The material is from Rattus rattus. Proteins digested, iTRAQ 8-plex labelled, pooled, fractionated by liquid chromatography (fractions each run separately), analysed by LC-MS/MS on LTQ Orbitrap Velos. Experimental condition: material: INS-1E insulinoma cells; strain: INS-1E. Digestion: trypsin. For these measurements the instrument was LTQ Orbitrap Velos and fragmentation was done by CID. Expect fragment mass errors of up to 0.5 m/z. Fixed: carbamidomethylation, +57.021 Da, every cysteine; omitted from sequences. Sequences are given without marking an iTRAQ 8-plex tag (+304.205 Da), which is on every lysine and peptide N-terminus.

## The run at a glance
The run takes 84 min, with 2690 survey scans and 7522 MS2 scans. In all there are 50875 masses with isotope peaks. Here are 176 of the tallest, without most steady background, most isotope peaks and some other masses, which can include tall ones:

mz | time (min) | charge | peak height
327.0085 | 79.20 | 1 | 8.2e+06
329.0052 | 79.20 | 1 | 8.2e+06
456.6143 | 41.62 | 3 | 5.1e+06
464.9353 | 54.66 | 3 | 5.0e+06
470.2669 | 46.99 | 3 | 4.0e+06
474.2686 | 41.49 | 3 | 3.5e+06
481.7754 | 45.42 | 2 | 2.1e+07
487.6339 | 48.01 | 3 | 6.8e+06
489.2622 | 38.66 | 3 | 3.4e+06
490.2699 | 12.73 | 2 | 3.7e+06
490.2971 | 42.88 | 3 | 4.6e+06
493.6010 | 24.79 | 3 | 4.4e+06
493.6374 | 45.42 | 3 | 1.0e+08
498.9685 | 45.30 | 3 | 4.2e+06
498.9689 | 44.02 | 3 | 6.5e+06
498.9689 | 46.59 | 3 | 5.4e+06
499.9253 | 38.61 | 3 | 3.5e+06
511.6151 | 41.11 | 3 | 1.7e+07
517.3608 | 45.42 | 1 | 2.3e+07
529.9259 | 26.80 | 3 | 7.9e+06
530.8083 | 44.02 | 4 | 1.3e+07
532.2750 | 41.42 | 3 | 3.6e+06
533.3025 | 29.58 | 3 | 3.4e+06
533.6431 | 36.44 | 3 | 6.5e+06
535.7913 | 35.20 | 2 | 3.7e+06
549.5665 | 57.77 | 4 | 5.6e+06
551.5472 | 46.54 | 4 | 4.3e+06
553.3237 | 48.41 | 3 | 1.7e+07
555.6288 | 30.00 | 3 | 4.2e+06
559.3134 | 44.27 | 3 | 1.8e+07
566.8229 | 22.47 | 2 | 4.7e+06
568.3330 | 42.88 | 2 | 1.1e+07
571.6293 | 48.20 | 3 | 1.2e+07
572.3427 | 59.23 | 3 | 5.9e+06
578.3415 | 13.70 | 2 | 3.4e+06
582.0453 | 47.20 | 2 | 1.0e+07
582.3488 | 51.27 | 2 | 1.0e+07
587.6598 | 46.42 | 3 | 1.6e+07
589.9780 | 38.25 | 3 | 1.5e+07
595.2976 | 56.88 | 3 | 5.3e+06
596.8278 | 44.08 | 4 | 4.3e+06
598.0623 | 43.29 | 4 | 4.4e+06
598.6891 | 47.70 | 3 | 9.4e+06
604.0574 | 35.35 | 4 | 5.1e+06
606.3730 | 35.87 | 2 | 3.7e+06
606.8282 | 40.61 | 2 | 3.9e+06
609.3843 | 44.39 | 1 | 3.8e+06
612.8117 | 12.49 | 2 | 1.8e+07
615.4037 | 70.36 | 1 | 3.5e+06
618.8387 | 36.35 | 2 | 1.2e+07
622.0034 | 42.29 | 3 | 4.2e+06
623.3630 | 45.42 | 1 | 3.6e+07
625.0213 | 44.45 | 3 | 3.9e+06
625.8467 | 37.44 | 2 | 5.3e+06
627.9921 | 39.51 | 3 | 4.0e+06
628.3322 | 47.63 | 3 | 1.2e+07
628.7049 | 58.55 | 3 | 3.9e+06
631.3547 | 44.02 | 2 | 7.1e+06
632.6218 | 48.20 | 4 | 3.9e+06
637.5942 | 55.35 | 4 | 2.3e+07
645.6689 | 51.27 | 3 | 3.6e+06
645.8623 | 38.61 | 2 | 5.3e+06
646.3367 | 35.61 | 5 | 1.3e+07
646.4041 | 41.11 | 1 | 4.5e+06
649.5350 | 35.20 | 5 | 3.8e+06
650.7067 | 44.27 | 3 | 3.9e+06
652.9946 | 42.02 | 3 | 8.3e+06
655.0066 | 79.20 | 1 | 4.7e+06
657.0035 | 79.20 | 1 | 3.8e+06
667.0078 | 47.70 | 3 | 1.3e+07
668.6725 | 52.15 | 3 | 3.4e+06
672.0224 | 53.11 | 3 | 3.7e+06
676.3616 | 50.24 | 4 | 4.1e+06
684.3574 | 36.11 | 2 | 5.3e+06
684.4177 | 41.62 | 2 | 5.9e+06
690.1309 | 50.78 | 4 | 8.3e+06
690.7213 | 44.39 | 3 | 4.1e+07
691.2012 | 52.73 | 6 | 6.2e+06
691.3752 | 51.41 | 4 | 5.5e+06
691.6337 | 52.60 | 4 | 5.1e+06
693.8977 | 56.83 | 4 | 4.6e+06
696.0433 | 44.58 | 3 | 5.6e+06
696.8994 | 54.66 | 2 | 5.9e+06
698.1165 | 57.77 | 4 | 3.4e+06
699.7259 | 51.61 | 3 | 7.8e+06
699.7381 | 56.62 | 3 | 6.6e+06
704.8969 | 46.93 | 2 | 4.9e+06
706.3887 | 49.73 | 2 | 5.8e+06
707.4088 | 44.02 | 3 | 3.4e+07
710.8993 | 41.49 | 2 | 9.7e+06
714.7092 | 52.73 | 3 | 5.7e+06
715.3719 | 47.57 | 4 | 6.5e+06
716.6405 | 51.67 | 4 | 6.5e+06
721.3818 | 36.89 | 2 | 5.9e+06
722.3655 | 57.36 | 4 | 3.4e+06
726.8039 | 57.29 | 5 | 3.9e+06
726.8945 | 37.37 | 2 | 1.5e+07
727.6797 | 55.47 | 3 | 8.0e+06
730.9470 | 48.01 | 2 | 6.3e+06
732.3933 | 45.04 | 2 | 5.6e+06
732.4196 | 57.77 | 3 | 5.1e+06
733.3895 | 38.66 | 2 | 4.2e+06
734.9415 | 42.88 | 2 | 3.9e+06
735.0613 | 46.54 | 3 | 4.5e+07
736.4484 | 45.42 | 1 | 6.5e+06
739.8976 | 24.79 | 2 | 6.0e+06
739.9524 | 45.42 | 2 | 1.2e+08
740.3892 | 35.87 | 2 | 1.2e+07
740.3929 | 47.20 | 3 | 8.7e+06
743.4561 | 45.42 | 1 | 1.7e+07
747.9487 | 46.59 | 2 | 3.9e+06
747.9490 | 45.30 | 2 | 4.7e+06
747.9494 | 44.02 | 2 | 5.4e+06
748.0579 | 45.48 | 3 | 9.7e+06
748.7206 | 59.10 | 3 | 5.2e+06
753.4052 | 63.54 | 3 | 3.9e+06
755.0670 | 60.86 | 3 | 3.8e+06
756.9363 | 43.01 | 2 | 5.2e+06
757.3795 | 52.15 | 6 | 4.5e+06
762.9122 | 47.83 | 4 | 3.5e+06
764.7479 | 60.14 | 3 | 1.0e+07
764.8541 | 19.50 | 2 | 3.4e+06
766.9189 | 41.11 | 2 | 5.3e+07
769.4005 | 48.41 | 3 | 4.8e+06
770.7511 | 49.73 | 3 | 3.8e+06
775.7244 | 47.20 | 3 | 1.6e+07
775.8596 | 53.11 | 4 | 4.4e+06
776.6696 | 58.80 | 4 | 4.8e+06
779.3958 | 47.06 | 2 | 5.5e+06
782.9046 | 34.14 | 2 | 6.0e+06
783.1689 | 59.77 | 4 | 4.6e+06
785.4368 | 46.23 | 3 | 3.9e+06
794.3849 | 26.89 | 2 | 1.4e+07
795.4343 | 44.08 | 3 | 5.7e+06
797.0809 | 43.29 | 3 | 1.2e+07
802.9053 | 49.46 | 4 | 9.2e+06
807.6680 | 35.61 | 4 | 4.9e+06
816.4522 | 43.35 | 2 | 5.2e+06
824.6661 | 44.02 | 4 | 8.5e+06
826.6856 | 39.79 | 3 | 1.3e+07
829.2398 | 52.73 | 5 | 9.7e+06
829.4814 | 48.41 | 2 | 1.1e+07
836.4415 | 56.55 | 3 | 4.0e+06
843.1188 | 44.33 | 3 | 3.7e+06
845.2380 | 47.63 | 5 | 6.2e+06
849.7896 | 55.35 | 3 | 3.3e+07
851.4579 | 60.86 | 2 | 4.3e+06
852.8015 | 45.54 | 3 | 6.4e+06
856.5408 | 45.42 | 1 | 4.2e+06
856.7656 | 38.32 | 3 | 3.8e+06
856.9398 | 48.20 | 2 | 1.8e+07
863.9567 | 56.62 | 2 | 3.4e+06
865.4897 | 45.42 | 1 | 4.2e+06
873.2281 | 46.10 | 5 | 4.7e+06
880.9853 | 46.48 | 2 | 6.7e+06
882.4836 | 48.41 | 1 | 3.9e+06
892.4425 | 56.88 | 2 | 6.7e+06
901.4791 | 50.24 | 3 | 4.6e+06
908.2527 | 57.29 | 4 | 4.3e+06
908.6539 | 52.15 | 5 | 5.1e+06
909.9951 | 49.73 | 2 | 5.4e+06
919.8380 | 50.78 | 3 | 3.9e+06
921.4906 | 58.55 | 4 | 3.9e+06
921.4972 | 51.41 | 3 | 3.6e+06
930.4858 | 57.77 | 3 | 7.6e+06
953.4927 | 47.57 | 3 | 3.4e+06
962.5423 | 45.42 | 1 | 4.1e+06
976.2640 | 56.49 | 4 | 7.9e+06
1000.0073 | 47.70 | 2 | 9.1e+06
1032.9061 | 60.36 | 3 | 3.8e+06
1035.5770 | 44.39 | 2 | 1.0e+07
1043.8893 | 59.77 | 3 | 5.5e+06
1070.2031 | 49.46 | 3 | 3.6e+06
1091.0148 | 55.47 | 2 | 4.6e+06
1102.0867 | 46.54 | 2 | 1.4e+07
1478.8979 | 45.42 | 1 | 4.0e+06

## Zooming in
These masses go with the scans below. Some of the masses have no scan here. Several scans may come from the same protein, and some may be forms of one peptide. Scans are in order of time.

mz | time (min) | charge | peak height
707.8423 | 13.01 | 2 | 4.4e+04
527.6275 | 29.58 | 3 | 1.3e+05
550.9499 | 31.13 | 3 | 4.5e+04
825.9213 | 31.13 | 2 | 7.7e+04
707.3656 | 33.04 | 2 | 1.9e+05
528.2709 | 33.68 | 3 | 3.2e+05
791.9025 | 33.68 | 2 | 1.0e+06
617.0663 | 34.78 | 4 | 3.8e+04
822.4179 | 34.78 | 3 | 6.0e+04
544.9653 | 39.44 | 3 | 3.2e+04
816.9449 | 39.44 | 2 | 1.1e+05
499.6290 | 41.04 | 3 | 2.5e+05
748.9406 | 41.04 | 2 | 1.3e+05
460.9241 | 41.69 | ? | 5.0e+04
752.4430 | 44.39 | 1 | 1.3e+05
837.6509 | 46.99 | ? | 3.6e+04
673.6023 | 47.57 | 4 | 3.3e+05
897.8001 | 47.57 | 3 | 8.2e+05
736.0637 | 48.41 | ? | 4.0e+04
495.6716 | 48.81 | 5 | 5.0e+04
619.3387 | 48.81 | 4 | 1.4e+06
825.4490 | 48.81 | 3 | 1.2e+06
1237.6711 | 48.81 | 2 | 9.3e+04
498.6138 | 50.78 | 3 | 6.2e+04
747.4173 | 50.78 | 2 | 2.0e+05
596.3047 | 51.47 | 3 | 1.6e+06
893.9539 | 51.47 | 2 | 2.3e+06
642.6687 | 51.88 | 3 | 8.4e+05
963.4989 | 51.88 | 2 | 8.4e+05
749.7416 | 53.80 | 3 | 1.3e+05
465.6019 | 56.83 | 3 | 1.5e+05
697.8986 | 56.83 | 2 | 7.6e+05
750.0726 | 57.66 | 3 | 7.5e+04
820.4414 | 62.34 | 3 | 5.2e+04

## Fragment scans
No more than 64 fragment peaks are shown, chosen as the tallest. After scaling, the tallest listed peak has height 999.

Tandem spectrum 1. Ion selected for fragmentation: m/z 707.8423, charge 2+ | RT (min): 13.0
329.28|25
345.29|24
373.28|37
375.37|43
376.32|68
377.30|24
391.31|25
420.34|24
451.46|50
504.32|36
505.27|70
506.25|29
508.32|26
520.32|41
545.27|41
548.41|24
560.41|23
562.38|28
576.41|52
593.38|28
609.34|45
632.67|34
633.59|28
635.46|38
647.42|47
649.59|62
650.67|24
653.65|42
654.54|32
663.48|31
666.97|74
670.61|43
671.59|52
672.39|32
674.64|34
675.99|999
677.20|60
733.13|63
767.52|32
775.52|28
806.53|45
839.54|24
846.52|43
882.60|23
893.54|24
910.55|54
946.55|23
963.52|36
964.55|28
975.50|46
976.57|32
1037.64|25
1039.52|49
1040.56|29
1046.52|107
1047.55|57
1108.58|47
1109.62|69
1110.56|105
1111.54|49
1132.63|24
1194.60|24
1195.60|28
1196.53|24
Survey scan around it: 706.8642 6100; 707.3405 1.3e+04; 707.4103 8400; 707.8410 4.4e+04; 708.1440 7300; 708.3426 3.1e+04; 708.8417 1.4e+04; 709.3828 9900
Annotated peaks:
609.34 → y5
910.55 → y8 +ATE
1039.52 → y9 +E
376.32 → b1 +A
576.41 → b3 +EA
806.53 → b5 +TE
893.54 → b6 +S
504.32 → y4-H2O
946.55 → b7-H2O
548.41 → a3
377.30 → b1 isotope
1040.56 → y9 isotope
Candidates, best first:
1. AEATESAM[Oxidation]ER [99%]
Protein: Heterogeneous nuclear ribonucleoproteins A2/B1 (Hnrnpa2b1, A0ABK0KZ59, Rattus norvegicus)

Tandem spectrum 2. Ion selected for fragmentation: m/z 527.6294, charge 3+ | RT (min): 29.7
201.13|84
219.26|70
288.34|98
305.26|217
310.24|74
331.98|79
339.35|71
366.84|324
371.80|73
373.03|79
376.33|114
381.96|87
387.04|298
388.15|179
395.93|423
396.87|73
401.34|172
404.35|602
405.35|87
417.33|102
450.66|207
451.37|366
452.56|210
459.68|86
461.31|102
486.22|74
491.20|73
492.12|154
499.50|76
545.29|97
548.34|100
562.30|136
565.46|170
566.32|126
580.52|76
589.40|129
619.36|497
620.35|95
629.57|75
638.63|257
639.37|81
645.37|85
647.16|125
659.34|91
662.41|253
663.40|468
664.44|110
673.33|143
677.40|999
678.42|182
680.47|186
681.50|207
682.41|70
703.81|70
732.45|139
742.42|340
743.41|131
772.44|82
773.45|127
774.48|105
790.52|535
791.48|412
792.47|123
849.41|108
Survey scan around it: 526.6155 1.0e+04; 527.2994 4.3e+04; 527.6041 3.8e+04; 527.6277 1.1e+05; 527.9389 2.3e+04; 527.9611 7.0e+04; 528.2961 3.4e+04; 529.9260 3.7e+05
Annotated peaks:
451.37 → y1 +K
663.40 → y3 +PD
548.34 → b2 +QD
790.52 → b4 +LE
395.93 → b4++
459.68 → b5++ +Q
645.37 → y3-H2O
499.50 → b6-H2O++
664.44 → y3 isotope
Candidates, best first:
1. QDLEQPDK [95%]
Protein: Retinoic acid receptor, alpha (Rara, A0A0G2JW78, Rattus norvegicus)

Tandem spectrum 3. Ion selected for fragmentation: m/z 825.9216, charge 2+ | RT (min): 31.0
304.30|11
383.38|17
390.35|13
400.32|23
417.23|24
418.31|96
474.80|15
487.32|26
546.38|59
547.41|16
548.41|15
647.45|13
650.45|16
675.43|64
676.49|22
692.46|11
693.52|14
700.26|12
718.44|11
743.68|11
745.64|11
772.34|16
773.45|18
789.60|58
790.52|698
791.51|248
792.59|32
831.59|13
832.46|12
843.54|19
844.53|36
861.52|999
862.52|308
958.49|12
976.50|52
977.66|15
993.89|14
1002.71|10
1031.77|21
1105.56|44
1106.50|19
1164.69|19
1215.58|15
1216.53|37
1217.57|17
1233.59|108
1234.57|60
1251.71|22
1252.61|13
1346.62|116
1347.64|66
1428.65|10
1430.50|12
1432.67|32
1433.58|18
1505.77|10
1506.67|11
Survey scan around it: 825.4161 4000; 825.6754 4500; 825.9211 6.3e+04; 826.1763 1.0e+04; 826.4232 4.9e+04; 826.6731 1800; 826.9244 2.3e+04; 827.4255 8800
Annotated peaks:
400.32 → y3 +PQR
487.32 → y4 +S
861.52 → y7 +PNY
976.50 → y8 +D
1105.56 → y9 +E
1233.59 → y10 +Q
418.31 → b1 +L
546.38 → b2 +Q
675.43 → b3 +E
790.52 → b4 +D
1164.69 → b7 +PNY
1251.71 → b8 +S
844.53 → y7-NH3
1216.53 → y10-NH3
547.41 → b2 isotope
676.49 → b3 isotope
791.51 → b4 isotope
862.52 → y7 isotope
977.66 → y8 isotope
1106.50 → y9 isotope
1217.57 → y10-NH3 isotope
1252.61 → b8 isotope
Candidates, best first:
1. LQEDPNYSPQR [99%]
Protein: Large proline-rich protein BAG6 (Bag6, Q6MG49, Rattus norvegicus)

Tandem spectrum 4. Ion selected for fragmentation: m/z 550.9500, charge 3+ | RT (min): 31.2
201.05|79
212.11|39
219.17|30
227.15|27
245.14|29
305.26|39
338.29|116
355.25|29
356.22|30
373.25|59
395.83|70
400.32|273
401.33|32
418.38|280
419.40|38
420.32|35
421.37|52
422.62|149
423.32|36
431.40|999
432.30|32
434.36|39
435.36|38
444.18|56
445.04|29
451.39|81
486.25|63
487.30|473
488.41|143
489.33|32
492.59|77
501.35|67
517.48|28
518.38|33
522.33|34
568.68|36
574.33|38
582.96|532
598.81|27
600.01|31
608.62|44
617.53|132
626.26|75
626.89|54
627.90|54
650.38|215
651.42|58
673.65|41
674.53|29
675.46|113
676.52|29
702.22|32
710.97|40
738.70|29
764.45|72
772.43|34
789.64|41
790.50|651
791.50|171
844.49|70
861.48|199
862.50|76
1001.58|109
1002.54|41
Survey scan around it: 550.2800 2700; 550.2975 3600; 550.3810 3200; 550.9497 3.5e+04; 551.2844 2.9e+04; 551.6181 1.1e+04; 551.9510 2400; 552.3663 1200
Same neutral mass as scan 3, at another charge and at about the same time. Shared peaks include that scan's b1, b3, b4, y3, y4 and y7.
Annotated peaks:
400.32 → y3 +PQR
487.30 → y4 +S
650.38 → y5 +Y
764.45 → y6 +N
861.48 → y7 +P
431.40 → y7++
418.38 → b1 +L
675.46 → b3 +QE
338.29 → b3++
790.50 → b4 +D
1001.58 → b6 +PN
501.35 → b6++
582.96 → b7++ +Y
772.43 → b4-H2O
518.38 → a2
617.53 → y10++ or b8-H2O++
401.33 → y3 isotope
419.40 → b1 isotope
488.41 → y4 isotope
651.42 → y5 isotope
676.52 → b3 isotope
791.50 → b4 isotope
862.50 → y7 isotope
1002.54 → b6 isotope
Candidates, best first:
1. LQEDPNYSPQR [99%]
Protein: Large proline-rich protein BAG6 (Bag6, Q6MG49, Rattus norvegicus)

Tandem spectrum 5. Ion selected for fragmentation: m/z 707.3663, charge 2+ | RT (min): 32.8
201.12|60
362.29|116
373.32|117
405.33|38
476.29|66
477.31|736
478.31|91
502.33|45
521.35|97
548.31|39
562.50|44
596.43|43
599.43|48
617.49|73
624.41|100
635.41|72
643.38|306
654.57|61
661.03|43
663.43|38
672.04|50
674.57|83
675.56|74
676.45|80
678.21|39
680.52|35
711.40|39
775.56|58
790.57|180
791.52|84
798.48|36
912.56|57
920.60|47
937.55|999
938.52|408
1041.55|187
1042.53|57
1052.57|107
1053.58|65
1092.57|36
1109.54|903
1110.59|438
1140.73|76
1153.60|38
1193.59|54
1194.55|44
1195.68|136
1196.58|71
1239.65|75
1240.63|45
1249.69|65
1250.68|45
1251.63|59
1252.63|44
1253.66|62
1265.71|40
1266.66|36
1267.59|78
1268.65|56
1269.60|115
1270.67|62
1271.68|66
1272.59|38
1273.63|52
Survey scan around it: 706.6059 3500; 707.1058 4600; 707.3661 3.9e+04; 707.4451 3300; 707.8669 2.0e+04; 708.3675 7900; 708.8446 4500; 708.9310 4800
Annotated peaks:
373.32 → y3 +VVR
502.33 → y4 +E
790.57 → y7 +SSN
937.55 → y8 +F
1052.57 → y9 +D
362.29 → b1 +G
477.31 → b2 +D
624.41 → b3 +F
711.40 → b4 +S
798.48 → b5 +S
912.56 → b6 +N
1041.55 → b7 +E
1140.73 → b8 +V
1239.65 → b9 +V
599.43 → y5-NH3
920.60 → y8-NH3
596.43 → a3
478.31 → b2 isotope
791.52 → y7 isotope
938.52 → y8 isotope
1042.53 → b7 isotope
1053.58 → y9 isotope
1240.63 → b9 isotope
Candidates, best first:
1. GDFSSNEVVR [99%]
Protein: FERM domain containing 4A (Frmd4a, A0A8I6AR03, Rattus norvegicus)

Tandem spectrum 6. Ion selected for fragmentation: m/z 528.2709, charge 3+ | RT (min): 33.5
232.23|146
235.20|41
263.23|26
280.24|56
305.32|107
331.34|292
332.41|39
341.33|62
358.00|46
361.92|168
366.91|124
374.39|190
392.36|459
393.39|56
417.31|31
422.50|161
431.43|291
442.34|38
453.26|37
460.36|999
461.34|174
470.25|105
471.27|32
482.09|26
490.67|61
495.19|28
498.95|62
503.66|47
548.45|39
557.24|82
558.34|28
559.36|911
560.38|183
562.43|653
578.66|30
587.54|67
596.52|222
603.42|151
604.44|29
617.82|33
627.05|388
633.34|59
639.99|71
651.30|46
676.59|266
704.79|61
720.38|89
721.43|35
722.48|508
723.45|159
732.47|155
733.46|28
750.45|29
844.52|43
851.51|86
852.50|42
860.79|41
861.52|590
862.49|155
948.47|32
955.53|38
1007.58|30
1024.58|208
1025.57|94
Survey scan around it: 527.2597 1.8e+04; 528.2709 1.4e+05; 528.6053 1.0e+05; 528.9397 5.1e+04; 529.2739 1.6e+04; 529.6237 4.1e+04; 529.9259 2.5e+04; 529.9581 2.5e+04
Annotated peaks:
232.23 → y2 +GR
331.34 → y3 +V
460.36 → y4 +E
559.36 → y5 +V
280.24 → y5++
722.48 → y6 +Y
361.92 → y6++
851.51 → y7 +E
596.52 → y10++ +PNE
392.36 → b1 +S
603.42 → b3 +PN
732.47 → b4 +E
366.91 → b4++
861.52 → b5 +E
431.43 → b5++
1024.58 → b6 +Y
562.43 → b7++ +V
627.05 → b8++ +E
676.59 → b9++ +V
442.34 → y4-H2O
844.52 → b5-NH3
422.50 → b5-H2O++
1007.58 → b6-NH3
393.39 → b1 isotope
560.38 → y5 isotope
604.44 → b3 isotope
723.45 → y6 isotope
733.46 → b4 isotope
852.50 → y7 isotope
862.49 → b5 isotope
1025.57 → b6 isotope
Candidates, best first:
1. SPNEEYVEVGR [99%]
Protein: cAMP-dependent protein kinase type I-beta regulatory subunit (Prkar1b, P81377, Rattus norvegicus)

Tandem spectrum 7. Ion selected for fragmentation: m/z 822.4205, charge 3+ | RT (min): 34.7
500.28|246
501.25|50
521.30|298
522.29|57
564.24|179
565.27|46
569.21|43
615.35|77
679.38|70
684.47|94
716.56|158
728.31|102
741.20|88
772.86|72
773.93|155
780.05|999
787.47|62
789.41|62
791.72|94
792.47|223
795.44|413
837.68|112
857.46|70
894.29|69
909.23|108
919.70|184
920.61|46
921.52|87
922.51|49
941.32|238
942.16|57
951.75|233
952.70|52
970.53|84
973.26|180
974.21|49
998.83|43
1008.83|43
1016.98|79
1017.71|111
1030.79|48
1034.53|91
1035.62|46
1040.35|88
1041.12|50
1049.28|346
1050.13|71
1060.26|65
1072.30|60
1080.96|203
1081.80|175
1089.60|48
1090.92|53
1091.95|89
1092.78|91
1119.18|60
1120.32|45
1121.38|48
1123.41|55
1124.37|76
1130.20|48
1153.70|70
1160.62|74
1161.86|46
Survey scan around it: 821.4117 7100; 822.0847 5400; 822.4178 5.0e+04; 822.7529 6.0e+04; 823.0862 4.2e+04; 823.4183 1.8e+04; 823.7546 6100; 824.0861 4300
Annotated peaks:
564.24 → y4
679.38 → y5 +D
792.47 → y6 +I
921.52 → y7 +E
1034.53 → y8 +L
973.26 → y13++
521.30 → b2 +TD
716.56 → b7++
837.68 → b9++ +LE
951.75 → b11++ +ID
522.29 → b2 isotope
565.27 → y4 isotope
922.51 → y7 isotope
1035.62 → y8 isotope
Candidates, best first:
1. TDKTM[Oxidation]TELEIDM[Oxidation]NQR [99%]
Protein: Ubiquitin carboxyl-terminal hydrolase (Usp5, A6ILL7, Rattus norvegicus)

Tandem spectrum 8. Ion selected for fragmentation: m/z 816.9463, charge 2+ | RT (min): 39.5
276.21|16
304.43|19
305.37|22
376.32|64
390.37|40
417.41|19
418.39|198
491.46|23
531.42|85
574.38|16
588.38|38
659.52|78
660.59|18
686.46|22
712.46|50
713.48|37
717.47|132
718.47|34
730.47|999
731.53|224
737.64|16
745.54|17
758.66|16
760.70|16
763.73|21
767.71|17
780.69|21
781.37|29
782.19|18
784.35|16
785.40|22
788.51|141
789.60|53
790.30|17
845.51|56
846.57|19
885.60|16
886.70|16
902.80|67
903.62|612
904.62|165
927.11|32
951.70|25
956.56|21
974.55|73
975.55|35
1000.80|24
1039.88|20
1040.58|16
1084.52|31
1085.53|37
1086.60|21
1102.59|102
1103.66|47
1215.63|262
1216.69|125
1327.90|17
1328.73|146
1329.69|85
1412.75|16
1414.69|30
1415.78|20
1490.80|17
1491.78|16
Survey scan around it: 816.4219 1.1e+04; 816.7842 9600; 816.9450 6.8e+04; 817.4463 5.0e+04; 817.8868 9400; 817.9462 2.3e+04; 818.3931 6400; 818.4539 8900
Annotated peaks:
730.47 → y7
845.51 → y8 +D
974.55 → y9 +E
1102.59 → y10 +Q
1215.63 → y11 +L
531.42 → b2 +IL
659.52 → b3 +Q
788.51 → b4 +E
903.62 → b5 +D
1000.80 → b6 +P
712.46 → y7-H2O
956.56 → y9-H2O
1085.53 → y10-NH3
885.60 → b5-H2O
390.37 → a1
418.39 → b1 or y4
660.59 → b3 isotope
731.53 → y7 isotope
789.60 → b4 isotope
846.57 → y8 isotope
904.62 → b5 isotope
975.55 → y9 isotope
1086.60 → y10-NH3 isotope
1103.66 → y10 isotope
1216.69 → y11 isotope
Candidates, best first:
1. ILQEDPTNTAAR [99%]
Protein: ER membrane protein complex subunit 2 (Emc2, B0BNG0, Rattus norvegicus)

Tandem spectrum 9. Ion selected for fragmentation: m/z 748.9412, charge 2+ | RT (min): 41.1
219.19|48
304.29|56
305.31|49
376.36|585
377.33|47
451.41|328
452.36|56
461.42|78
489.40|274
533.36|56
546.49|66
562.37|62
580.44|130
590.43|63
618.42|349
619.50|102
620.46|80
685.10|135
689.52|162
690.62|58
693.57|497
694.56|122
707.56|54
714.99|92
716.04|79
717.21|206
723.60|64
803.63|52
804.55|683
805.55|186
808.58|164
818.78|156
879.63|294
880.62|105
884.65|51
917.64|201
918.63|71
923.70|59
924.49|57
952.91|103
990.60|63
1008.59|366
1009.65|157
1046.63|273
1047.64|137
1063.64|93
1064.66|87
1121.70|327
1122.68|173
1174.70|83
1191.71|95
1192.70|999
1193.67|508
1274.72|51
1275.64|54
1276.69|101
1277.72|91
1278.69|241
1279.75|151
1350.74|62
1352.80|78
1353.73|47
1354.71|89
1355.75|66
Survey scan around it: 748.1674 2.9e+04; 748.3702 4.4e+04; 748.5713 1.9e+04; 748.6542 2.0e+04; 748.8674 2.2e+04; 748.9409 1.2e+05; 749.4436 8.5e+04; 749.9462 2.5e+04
Annotated peaks:
451.41 → y1 +K
580.44 → y2 +E
693.57 → y3 +I
808.58 → y4 +D
879.63 → y5 +A
1008.59 → y6 +E
1121.70 → y7 +I
376.36 → b1 +A
489.40 → b2 +I
618.42 → b3 +E
689.52 → b4 +A
804.55 → b5 +D
917.64 → b6 +I
1046.63 → b7 +E
562.37 → y2-H2O
990.60 → y6-H2O
461.42 → a2
590.43 → a3
377.33 → b1 isotope
452.36 → y1 isotope
619.50 → b3 isotope
690.62 → b4 isotope
694.56 → y3 isotope
805.55 → b5 isotope
880.62 → y5 isotope
918.63 → b6 isotope
1009.65 → y6 isotope
1047.64 → b7 isotope
1122.68 → y7 isotope
Candidates, best first:
1. AIEADIEK [99%]
Protein: 5'-nucleotidase domain containing 3 (Nt5dc3, D3ZAI6, Rattus norvegicus)

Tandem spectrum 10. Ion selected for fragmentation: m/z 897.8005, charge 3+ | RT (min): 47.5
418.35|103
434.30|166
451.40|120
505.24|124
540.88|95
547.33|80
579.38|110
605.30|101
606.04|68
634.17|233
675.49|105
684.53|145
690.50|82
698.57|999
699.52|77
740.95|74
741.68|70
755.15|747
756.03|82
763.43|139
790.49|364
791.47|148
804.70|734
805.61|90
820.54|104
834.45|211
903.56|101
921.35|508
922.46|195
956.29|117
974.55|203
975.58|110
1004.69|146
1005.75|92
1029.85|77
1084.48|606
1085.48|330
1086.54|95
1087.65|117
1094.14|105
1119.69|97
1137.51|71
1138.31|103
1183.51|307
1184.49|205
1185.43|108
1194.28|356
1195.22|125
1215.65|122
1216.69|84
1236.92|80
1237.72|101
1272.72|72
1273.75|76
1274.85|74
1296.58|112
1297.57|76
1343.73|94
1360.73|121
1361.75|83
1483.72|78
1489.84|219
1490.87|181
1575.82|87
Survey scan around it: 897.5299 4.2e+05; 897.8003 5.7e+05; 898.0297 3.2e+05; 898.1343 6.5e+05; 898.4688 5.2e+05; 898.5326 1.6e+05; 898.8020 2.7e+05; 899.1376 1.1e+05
Annotated peaks:
505.24 → y4
763.43 → y6 +EE
834.45 → y7 +A
921.35 → y8 +S
1084.48 → y9 +Y
1183.51 → y10 +V
1296.58 → y11 +I
741.68 → y13++ +GE
540.88 → b4++
605.30 → b5++ +E
698.57 → b7++ +GE
755.15 → b8++ +I
804.70 → b9++ +V
1029.85 → b13++
1094.14 → b14++ +E
418.35 → b1 or y3
634.17 → y5 or b6++
922.46 → y8 isotope
1085.48 → y9 isotope
1184.49 → y10 isotope
1297.57 → y11 isotope
Candidates, best first:
1. LKTEEGEIVYSAEESENR [99%]
Protein: Heterogeneous nuclear ribonucleoprotein L-like (Hnrnpll, A0ABK0M262, Rattus norvegicus)

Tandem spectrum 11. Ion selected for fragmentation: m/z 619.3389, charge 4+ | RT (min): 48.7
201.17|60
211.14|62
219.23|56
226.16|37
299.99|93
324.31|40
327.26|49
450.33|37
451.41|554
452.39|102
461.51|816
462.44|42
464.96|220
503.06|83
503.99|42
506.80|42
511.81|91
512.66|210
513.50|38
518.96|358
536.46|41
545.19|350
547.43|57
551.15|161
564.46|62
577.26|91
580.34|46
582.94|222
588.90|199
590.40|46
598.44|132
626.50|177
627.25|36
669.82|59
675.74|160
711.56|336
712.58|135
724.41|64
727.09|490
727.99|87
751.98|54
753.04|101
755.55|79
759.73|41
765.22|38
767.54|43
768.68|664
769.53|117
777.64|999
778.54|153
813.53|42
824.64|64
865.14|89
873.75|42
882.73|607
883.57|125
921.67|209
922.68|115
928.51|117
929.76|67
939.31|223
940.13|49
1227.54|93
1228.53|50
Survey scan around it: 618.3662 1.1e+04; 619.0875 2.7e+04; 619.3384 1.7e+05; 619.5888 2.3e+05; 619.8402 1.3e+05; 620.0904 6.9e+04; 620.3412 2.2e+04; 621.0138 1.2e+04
Annotated peaks:
451.41 → y1 +K
226.16 → y1++
598.44 → y2 +F
299.99 → y2++
711.56 → y3 +I
824.64 → y4 +L
921.67 → y5 +P
461.51 → y5++
511.81 → y6++ +T
547.43 → b2 +LE
813.53 → b4 +HE
928.51 → b5 +D
464.96 → b5++
1227.54 → b8 +PSD
727.09 → b10++ +PQ
777.64 → b11++ +T
882.73 → b13++ +PL
939.31 → b14++ +I
580.34 → y2-H2O
768.68 → b11-H2O++
452.39 → y1 isotope
712.58 → y3 isotope
922.68 → y5 isotope
1228.53 → b8 isotope
Candidates, best first:
1. LEHEDPSDPQTPLIFK [99%]
Protein: Presequence protease, mitochondrial (Pitrm1, A0A0G2K6D5, Rattus norvegicus)

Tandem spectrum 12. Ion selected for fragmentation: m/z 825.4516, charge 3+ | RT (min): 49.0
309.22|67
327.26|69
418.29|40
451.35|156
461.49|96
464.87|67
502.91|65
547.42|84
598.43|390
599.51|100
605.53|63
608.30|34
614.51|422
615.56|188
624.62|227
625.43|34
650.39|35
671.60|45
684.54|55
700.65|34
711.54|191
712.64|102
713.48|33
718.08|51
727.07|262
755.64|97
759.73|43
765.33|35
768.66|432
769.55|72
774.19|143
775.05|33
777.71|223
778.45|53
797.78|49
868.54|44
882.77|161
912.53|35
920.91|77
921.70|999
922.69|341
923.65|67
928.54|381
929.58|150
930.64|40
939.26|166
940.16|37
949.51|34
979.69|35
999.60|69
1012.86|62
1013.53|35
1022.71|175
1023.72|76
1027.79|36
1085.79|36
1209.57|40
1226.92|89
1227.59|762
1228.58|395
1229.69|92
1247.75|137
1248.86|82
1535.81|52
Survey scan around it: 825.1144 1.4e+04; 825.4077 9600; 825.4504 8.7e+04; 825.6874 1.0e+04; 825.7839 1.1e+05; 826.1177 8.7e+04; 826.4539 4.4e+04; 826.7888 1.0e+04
Same neutral mass as scan 11, in a different charge state and at about the same time. The peaks in common include scan 11's b11++, b13++, b14++, y1, y2, y3, y5 and y5++.
Annotated peaks:
451.35 → y1 +K
598.43 → y2 +F
711.54 → y3 +I
921.70 → y5 +PL
461.49 → y5++
1022.71 → y6 +T
1247.75 → y8 +PQ
624.62 → y8++
774.19 → y11++ +PSD
418.29 → b1 +L
547.42 → b2 +E
684.54 → b3 +H
928.54 → b5 +ED
464.87 → b5++
1227.59 → b8 +PSD
614.51 → b8++
727.07 → b10++ +PQ
777.71 → b11++ +T
882.77 → b13++ +PL
939.26 → b14++ +I
1209.57 → b8-H2O
605.53 → b8-H2O++
718.08 → b10-H2O++
1535.81 → b11-H2O
768.66 → b11-H2O++
599.51 → y2 isotope
712.64 → y3 isotope
922.69 → y5 isotope
929.58 → b5 isotope
1023.72 → y6 isotope
1228.58 → b8 isotope
1248.86 → y8 isotope
Candidates, best first:
1. LEHEDPSDPQTPLIFK [99%]
Protein: Presequence protease, mitochondrial (Pitrm1, A0A0G2K6D5, Rattus norvegicus)

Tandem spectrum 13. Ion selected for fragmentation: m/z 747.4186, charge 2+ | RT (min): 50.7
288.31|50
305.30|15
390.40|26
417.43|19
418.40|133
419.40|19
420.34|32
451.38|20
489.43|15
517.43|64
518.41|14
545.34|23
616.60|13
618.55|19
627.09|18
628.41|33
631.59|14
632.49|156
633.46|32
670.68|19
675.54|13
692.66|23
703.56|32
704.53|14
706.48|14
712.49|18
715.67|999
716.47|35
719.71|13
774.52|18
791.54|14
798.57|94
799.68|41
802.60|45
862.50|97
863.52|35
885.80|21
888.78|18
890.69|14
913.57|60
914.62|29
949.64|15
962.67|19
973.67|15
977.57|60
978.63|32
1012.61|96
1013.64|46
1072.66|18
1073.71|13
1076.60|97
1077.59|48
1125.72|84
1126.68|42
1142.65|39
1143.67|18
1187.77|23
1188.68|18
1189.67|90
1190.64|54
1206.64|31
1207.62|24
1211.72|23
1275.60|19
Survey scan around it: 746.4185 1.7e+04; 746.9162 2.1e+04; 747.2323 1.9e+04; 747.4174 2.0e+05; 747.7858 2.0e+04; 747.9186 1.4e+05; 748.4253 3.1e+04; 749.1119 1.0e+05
Annotated peaks:
288.31 → y2 +IR
545.34 → y5 +GAE
862.50 → y8 +AVM[Oxidation]
977.57 → y9 +D
1076.60 → y10 +V
418.40 → b1 +L
517.43 → b2 +V
632.49 → b3 +D
703.56 → b4 +A
802.60 → b5 +V
949.64 → b6 +M[Oxidation]
1206.64 → b9 +GAE
1189.67 → b9-NH3
390.40 → a1
419.40 → b1 isotope
518.41 → b2 isotope
633.46 → b3 isotope
704.53 → b4 isotope
863.52 → y8 isotope
1190.64 → b9-NH3 isotope
1207.62 → b9 isotope
Candidates, best first:
1. LVDAVM[Oxidation]GAEIR [99%]
Protein: Protein deacetylase HDAC6 (Hdac6, A0A8I6GM68, Rattus norvegicus)

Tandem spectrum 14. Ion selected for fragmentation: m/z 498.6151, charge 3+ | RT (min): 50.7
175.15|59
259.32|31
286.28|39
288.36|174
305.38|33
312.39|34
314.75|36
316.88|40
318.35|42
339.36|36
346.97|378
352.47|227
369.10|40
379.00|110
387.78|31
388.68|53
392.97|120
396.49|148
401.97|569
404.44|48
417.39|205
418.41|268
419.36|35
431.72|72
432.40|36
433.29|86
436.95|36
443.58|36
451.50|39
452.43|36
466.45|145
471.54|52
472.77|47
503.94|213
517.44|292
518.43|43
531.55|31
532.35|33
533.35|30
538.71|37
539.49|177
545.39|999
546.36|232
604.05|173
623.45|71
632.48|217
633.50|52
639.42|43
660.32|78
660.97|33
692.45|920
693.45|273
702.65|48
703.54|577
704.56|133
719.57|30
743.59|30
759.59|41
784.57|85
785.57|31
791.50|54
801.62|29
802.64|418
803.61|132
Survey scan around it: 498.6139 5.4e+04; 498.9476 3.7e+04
Same neutral mass as scan 13, in a different charge state and at about the same time. The peaks in common include scan 13's b1, b2, b3, b4, b5, y2 and y5.
Annotated peaks:
175.15 → y1 +R
288.36 → y2 +I
417.39 → y3 +E
545.39 → y5 +GA
692.45 → y6 +M[Oxidation]
346.97 → y6++
791.50 → y7 +V
396.49 → y7++
418.41 → b1 +L
517.44 → b2 +V
632.48 → b3 +D
703.54 → b4 +A
352.47 → b4++
802.64 → b5 +V
401.97 → b5++
503.94 → b7++ +M[Oxidation]G
604.05 → b9++ +AE
784.57 → b5-H2O
392.97 → b5-H2O++
466.45 → b6-H2O++
419.36 → b1 isotope
518.43 → b2 isotope
546.36 → y5 isotope
633.50 → b3 isotope
693.45 → y6 isotope
704.56 → b4 isotope
785.57 → b5-H2O isotope
803.61 → b5 isotope
Candidates, best first:
1. LVDAVM[Oxidation]GAEIR [99%]
Protein: Protein deacetylase HDAC6 (Hdac6, A0A8I6GM68, Rattus norvegicus)

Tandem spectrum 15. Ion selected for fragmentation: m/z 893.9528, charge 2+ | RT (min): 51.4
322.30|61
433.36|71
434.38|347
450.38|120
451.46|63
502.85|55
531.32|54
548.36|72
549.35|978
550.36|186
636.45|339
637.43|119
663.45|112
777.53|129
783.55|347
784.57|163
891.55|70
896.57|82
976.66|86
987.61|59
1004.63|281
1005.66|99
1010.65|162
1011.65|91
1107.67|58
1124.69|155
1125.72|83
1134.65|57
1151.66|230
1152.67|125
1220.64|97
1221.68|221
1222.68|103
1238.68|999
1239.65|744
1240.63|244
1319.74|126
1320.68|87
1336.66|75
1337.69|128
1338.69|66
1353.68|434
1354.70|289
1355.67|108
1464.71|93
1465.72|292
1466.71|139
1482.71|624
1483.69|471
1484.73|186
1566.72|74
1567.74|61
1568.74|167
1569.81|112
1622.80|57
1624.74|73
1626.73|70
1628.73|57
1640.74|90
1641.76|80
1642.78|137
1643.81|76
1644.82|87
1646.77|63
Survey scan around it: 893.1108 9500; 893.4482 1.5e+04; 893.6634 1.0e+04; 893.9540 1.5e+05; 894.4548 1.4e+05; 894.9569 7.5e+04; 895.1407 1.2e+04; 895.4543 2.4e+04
Annotated peaks:
322.30 → y2 +FR
450.38 → y3 +Q
636.45 → y5 +SV
783.55 → y6 +F
896.57 → y7 +L
1010.65 → y8 +N
1124.69 → y9 +N
1238.68 → y10 +N
1353.68 → y11 +D
434.38 → b1 +E
663.45 → b3 +DN
777.53 → b4 +N
891.55 → b5 +N
1004.63 → b6 +L
1151.66 → b7 +F
1337.69 → b9 +SV
1465.72 → b10 +Q
433.36 → y3-NH3
1107.67 → y9-NH3
1336.66 → y11-NH3
531.32 → b2-H2O
987.61 → b6-NH3
1134.65 → b7-NH3
1220.64 → b8-H2O
1319.74 → b9-H2O
549.35 → b2 or y4
1221.68 → b8-NH3 or y10-NH3
637.43 → y5 isotope
784.57 → y6 isotope
1005.66 → b6 isotope
1011.65 → y8 isotope
1125.72 → y9 isotope
1152.67 → b7 isotope
1239.65 → y10 isotope
1338.69 → b9 isotope
1354.70 → y11 isotope
1466.71 → b10 isotope
Candidates, best first:
1. EDNNNLFSVQFR [99%]
Protein: Presequence protease, mitochondrial (Pitrm1, A0A0G2K6D5, Rattus norvegicus)

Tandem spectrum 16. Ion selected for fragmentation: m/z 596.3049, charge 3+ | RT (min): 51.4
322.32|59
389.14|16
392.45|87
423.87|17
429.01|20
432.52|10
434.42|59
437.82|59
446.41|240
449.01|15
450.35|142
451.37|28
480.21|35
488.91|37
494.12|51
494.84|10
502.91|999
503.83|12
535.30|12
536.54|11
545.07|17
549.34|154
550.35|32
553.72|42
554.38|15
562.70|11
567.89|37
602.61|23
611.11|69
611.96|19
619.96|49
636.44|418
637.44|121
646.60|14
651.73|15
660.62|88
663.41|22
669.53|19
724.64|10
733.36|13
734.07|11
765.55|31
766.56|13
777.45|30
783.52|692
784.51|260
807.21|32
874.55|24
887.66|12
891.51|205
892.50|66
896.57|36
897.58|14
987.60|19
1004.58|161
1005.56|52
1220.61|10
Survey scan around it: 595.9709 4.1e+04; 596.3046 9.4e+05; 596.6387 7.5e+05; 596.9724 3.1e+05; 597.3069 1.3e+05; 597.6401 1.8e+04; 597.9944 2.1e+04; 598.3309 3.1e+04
Same neutral mass as scan 15, in a different charge state and at about the same time. Shared peaks include scan 15's b4, b5, b6, y2, y3, y5, y6 and y7.
Annotated peaks:
322.32 → y2 +FR
450.35 → y3 +Q
636.44 → y5 +SV
783.52 → y6 +F
392.45 → y6++
896.57 → y7 +L
434.42 → b1 +E
663.41 → b3 +DN
777.45 → b4 +N
891.51 → b5 +N
446.41 → b5++
1004.58 → b6 +L
502.91 → b6++
807.21 → b11++
765.55 → y6-H2O
874.55 → b5-NH3
660.62 → b9-H2O++
549.34 → b2 or y4
451.37 → y3 isotope
637.44 → y5 isotope
766.56 → y6-H2O isotope
784.51 → y6 isotope
892.50 → b5 isotope
897.58 → y7 isotope
1005.56 → b6 isotope
Candidates, best first:
1. EDNNNLFSVQFR [99%]
Protein: Presequence protease, mitochondrial (Pitrm1, A0A0G2K6D5, Rattus norvegicus)

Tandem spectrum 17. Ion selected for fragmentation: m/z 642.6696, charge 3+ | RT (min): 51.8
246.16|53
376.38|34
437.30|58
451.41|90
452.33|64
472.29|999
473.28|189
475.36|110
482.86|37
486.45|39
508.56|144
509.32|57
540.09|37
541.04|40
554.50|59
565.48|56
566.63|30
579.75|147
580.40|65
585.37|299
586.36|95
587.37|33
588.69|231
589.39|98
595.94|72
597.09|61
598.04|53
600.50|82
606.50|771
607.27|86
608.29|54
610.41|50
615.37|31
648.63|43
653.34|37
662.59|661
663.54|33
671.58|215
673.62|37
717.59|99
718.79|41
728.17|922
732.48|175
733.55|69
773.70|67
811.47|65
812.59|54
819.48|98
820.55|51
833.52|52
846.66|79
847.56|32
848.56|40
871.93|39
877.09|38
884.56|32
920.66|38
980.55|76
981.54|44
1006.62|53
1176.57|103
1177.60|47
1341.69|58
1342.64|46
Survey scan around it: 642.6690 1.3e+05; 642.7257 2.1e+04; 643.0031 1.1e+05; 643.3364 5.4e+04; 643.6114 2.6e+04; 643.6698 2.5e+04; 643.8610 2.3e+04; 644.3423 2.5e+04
Annotated peaks:
246.16 → y2 +AR
472.29 → y4 +PE
585.37 → y5 +I
732.48 → y6 +F
819.48 → y7 +S
920.66 → y8 +T
541.04 → y9++ +C
376.38 → b1 +A
475.36 → b2 +V
846.66 → b5 +LEE
1006.62 → b6 +C
554.50 → b7++ +T
1341.69 → b9 +SF
671.58 → b9++
728.17 → b10++ +I
1176.57 → b8-H2O
662.59 → b9-H2O++
717.59 → b4 or y12-H2O++
473.28 → y4 isotope
586.36 → y5 isotope
733.55 → y6 isotope
820.55 → y7 isotope
847.56 → b5 isotope
1177.60 → b8-H2O isotope
1342.64 → b9 isotope
Candidates, best first:
1. AVLEECTSFIPEAR [99%]
Protein: UMP-CMP kinase 2, mitochondrial (Cmpk2, D3ZC63, Rattus norvegicus)

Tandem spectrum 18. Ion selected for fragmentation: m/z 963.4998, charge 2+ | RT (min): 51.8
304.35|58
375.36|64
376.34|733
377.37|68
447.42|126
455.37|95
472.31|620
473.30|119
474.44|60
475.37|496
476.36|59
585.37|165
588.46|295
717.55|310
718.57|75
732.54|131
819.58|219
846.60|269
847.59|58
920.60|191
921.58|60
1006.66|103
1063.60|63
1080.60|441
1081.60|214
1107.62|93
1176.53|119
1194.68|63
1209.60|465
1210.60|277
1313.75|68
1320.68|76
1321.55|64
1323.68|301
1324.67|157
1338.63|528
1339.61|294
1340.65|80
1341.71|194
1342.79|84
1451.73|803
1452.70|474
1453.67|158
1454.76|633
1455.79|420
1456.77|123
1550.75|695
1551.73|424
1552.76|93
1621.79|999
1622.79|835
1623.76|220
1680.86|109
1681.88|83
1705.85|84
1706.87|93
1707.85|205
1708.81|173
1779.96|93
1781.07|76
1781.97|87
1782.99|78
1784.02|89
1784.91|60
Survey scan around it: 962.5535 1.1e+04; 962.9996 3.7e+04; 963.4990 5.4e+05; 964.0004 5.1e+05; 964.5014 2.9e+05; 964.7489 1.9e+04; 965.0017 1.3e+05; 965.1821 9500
The same neutral mass as scan 17, in a different charge state and at about the same time. Shared peaks include that scan's b5, b6, b9, y4, y5, y6, y7 and y8.
Annotated peaks:
375.36 → y3 +EAR
472.31 → y4 +P
585.37 → y5 +I
732.54 → y6 +F
819.58 → y7 +S
920.60 → y8 +T
1080.60 → y9 +C
1209.60 → y10 +E
1338.63 → y11 +E
1451.73 → y12 +L
1550.75 → y13 +V
376.34 → b1 +A
475.37 → b2 +V
588.46 → b3 +L
717.55 → b4 +E
846.60 → b5 +E
1006.66 → b6 +C
1107.62 → b7 +T
1194.68 → b8 +S
1341.71 → b9 +F
1454.76 → b10 +I
1680.86 → b12 +PE
455.37 → y4-NH3
1063.60 → y9-NH3
1320.68 → y11-H2O
1323.68 → b9-H2O
447.42 → a2
1313.75 → a9
377.37 → b1 isotope
473.30 → y4 isotope
476.36 → b2 isotope
718.57 → b4 isotope
847.59 → b5 isotope
921.58 → y8 isotope
1081.60 → y9 isotope
1210.60 → y10 isotope
1324.67 → b9-H2O isotope
1339.61 → y11 isotope
1342.79 → b9 isotope
1452.70 → y12 isotope
1455.79 → b10 isotope
1551.73 → y13 isotope
1681.88 → b12 isotope
Candidates, best first:
1. AVLEECTSFIPEAR [99%]
Protein: UMP-CMP kinase 2, mitochondrial (Cmpk2, D3ZC63, Rattus norvegicus)

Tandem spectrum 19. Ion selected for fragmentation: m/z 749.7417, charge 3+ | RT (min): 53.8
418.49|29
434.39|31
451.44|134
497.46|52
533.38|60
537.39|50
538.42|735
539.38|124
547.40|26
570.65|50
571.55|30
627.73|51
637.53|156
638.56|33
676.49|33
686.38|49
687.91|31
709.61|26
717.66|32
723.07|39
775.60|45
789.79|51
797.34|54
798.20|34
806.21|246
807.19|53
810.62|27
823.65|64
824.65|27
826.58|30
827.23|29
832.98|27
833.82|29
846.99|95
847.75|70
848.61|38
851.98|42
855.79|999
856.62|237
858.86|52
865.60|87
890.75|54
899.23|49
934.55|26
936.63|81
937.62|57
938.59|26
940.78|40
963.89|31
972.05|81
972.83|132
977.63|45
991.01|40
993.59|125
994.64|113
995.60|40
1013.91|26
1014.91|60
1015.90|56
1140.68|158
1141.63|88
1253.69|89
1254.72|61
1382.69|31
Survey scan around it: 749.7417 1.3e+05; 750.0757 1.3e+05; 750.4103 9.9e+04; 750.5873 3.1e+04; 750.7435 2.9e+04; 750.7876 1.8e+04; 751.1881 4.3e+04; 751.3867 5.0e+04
Annotated peaks:
451.44 → y1 +K
538.42 → y2 +S
637.53 → y3 +V
865.60 → y5 +NN
994.64 → y6 +E
547.40 → b2 +EL
676.49 → b3 +E
823.65 → b4 +M[Oxidation]
936.63 → b5 +I
993.59 → b6 +G
1140.68 → b7 +F
1253.69 → b8 +I
806.21 → b11++ +ENN
855.79 → b12++ +V
977.63 → y6-NH3
539.38 → y2 isotope
638.56 → y3 isotope
824.65 → b4 isotope
937.62 → b5 isotope
995.60 → y6 isotope
1141.63 → b7 isotope
Candidates, best first:
1. ELEM[Oxidation]IGFIENNVSK [99%]
Protein: Pachytene checkpoint protein 2 homolog (Trip13, Q5XHZ9, Rattus norvegicus)

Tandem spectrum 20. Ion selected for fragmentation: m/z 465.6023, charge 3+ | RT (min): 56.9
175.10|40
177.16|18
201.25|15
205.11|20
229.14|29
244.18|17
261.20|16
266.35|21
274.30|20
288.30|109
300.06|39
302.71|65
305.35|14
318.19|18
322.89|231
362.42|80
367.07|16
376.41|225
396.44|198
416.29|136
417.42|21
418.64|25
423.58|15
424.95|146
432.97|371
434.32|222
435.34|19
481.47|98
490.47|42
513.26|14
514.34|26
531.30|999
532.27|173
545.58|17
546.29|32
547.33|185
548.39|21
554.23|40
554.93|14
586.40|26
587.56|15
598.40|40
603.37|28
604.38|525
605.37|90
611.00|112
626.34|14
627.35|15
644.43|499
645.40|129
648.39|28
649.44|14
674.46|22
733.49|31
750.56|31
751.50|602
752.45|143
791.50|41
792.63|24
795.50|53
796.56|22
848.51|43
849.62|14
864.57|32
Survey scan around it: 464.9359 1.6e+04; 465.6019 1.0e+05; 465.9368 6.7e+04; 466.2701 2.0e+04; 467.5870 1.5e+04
Annotated peaks:
175.10 → y1 +R
288.30 → y2 +L
416.29 → y3 +Q
531.30 → y4 +D
266.35 → y4++
644.43 → y5 +L
322.89 → y5++
791.50 → y6 +F
396.44 → y6++
848.51 → y7 +G
424.95 → y7++
434.32 → b1 +E
547.33 → b2 +L
604.38 → b3 +G
751.50 → b4 +F
376.41 → b4++
864.57 → b5 +L
432.97 → b5++
490.47 → b6++ +D
611.00 → b8++ +QL
514.34 → y4-NH3
586.40 → b3-H2O
733.49 → b4-H2O
481.47 → y8++ or b6-H2O++
417.42 → y3 isotope
435.34 → b1 isotope
532.27 → y4 isotope
548.39 → b2 isotope
605.37 → b3 isotope
645.40 → y5 isotope
752.45 → b4 isotope
792.63 → y6 isotope
849.62 → y7 isotope
Candidates, best first:
1. ELGFLDQLR [99%]
Protein: EGF domain-specific O-linked N-acetylglucosamine transferase (Eogt, Q5NDL0, Rattus norvegicus)

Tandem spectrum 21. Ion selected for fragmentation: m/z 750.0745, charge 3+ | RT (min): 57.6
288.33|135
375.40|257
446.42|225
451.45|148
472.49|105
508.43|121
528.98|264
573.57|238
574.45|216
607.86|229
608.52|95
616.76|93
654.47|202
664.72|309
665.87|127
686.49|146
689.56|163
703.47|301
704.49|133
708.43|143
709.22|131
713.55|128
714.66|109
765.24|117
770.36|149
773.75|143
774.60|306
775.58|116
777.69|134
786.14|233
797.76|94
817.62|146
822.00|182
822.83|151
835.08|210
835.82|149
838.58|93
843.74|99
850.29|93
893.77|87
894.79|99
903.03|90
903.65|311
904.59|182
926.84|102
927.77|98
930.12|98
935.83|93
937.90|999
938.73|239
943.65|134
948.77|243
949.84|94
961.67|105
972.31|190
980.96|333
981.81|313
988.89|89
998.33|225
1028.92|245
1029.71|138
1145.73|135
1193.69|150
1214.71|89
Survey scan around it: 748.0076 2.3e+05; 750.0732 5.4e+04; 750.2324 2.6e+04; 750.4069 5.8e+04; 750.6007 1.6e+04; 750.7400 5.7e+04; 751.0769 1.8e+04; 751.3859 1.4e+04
Annotated peaks:
288.33 → y2 +IR
375.40 → y3 +S
446.42 → y4 +A
574.45 → y5 +Q
703.47 → y6 +E
774.60 → y7 +A
903.65 → y8 +E
689.56 → b4
817.62 → b5 +Q
961.67 → b7 +GS
1145.73 → b9 +LA
573.57 → b9++
773.75 → b13++
937.90 → b16++ +EQA
980.96 → b17++ +S
686.49 → y6-NH3
943.65 → b7-H2O
664.72 → b11-H2O++
972.31 → b17-H2O++
704.49 → y6 isotope
775.58 → y7 isotope
904.59 → y8 isotope
Candidates, best first:
1. EAAIQGSLASLEAEQASIR [99%]
Protein: FYVE and coiled-coil domain-containing protein 1 (Fyco1, D3Z9D2, Rattus norvegicus)

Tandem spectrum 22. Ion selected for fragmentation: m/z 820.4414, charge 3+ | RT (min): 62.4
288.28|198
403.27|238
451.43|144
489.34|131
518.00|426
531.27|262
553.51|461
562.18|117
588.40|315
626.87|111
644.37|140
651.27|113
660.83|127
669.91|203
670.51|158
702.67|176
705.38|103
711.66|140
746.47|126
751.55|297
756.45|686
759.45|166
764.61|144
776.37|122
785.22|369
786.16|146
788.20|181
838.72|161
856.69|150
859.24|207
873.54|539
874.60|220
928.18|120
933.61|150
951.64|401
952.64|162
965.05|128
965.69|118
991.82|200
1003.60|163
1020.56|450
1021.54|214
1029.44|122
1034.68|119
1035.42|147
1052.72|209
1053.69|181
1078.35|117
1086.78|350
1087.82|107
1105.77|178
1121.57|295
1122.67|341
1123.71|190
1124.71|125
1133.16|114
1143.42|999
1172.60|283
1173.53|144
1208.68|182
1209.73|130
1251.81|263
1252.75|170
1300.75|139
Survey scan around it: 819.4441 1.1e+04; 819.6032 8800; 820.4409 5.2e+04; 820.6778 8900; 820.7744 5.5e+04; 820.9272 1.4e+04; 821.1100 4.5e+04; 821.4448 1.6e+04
Annotated peaks:
288.28 → y2 +LR
403.27 → y3 +D
531.27 → y4 +Q
644.37 → y5 +L
759.45 → y6 +D
873.54 → y7 +N
1020.56 → y8 +F
1121.57 → y9 +T
1208.68 → y10 +S
489.34 → b2 +AL
588.40 → b3 +V
751.55 → b4 +Y
951.64 → b6 +SI
1052.72 → b7 +T
1251.81 → b9 +AQ
669.91 → b10++ +S
965.05 → b15++
1029.44 → b16++ +Q
1086.78 → b17++ +D
1143.42 → b18++ +L
933.61 → b6-H2O
1034.68 → b7-H2O
1105.77 → b8-H2O
711.66 → b11-H2O++
785.22 → b12-H2O++
874.60 → y7 isotope
952.64 → b6 isotope
1021.54 → y8 isotope
1209.73 → y10 isotope
1252.75 → b9 isotope
Candidates, best first:
1. ALVYSITAQSTFNDLQDLR [99%]
Protein: Ras-related protein Rap-1A (Rap1a, P62836, Rattus norvegicus) (or a close relative)

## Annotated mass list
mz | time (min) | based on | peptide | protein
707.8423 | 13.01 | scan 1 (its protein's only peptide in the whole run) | AEATESAM[Oxidation]ER | Hnrnpa2b1 (rests on one peptide)
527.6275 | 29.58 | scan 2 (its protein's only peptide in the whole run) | QDLEQPDK | Rara (rests on one peptide)
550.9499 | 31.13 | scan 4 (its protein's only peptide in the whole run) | LQEDPNYSPQR | Bag6 (rests on one peptide)
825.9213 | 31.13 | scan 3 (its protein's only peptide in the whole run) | LQEDPNYSPQR | Bag6 (rests on one peptide)
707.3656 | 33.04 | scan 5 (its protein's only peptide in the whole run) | GDFSSNEVVR | Frmd4a (rests on one peptide)
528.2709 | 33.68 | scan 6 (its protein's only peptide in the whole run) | SPNEEYVEVGR | Prkar1b (rests on one peptide)
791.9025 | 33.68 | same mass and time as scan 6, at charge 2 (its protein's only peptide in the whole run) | SPNEEYVEVGR | Prkar1b (rests on one peptide)
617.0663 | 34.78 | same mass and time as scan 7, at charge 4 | TDKTM[Oxidation]TELEIDM[Oxidation]NQR | Usp5
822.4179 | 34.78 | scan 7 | TDKTM[Oxidation]TELEIDM[Oxidation]NQR | Usp5
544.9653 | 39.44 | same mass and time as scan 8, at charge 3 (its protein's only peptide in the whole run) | ILQEDPTNTAAR | Emc2 (rests on one peptide)
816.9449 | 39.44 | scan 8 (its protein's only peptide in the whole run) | ILQEDPTNTAAR | Emc2 (rests on one peptide)
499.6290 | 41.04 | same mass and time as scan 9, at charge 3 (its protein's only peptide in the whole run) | AIEADIEK | Nt5dc3 (rests on one peptide)
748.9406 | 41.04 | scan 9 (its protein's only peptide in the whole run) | AIEADIEK | Nt5dc3 (rests on one peptide)
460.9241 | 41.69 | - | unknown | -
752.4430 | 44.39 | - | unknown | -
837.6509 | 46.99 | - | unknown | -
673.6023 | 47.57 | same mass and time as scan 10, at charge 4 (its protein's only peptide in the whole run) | LKTEEGEIVYSAEESENR | Hnrnpll (rests on one peptide)
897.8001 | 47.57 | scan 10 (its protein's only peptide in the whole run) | LKTEEGEIVYSAEESENR | Hnrnpll (rests on one peptide)
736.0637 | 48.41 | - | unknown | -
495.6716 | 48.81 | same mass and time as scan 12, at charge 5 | LEHEDPSDPQTPLIFK | Pitrm1
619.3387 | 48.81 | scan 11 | LEHEDPSDPQTPLIFK | Pitrm1
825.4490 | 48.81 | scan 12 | LEHEDPSDPQTPLIFK | Pitrm1
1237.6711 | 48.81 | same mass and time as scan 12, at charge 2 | LEHEDPSDPQTPLIFK | Pitrm1
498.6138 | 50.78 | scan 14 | LVDAVM[Oxidation]GAEIR | Hdac6
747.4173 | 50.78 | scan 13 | LVDAVM[Oxidation]GAEIR | Hdac6
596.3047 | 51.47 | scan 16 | EDNNNLFSVQFR | Pitrm1
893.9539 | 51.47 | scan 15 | EDNNNLFSVQFR | Pitrm1
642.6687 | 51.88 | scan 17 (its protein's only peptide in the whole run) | AVLEECTSFIPEAR | Cmpk2 (rests on one peptide)
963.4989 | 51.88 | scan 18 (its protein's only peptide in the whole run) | AVLEECTSFIPEAR | Cmpk2 (rests on one peptide)
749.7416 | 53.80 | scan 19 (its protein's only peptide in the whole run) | ELEM[Oxidation]IGFIENNVSK | Trip13 (rests on one peptide)
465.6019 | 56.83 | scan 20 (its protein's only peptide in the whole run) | ELGFLDQLR | Eogt (rests on one peptide)
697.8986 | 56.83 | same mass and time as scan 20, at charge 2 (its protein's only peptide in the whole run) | ELGFLDQLR | Eogt (rests on one peptide)
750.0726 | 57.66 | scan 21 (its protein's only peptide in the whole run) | EAAIQGSLASLEAEQASIR | Fyco1 (rests on one peptide)
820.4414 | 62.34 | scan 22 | ALVYSITAQSTFNDLQDLR | Rap1a (or a close relative)

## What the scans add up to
- Scans 11, 12, 15 and 16: 2 peptides of Presequence protease, mitochondrial (Pitrm1, A0A0G2K6D5, Rattus norvegicus). These scans cover residues 81-92 and 183-198 of its 1035 residues.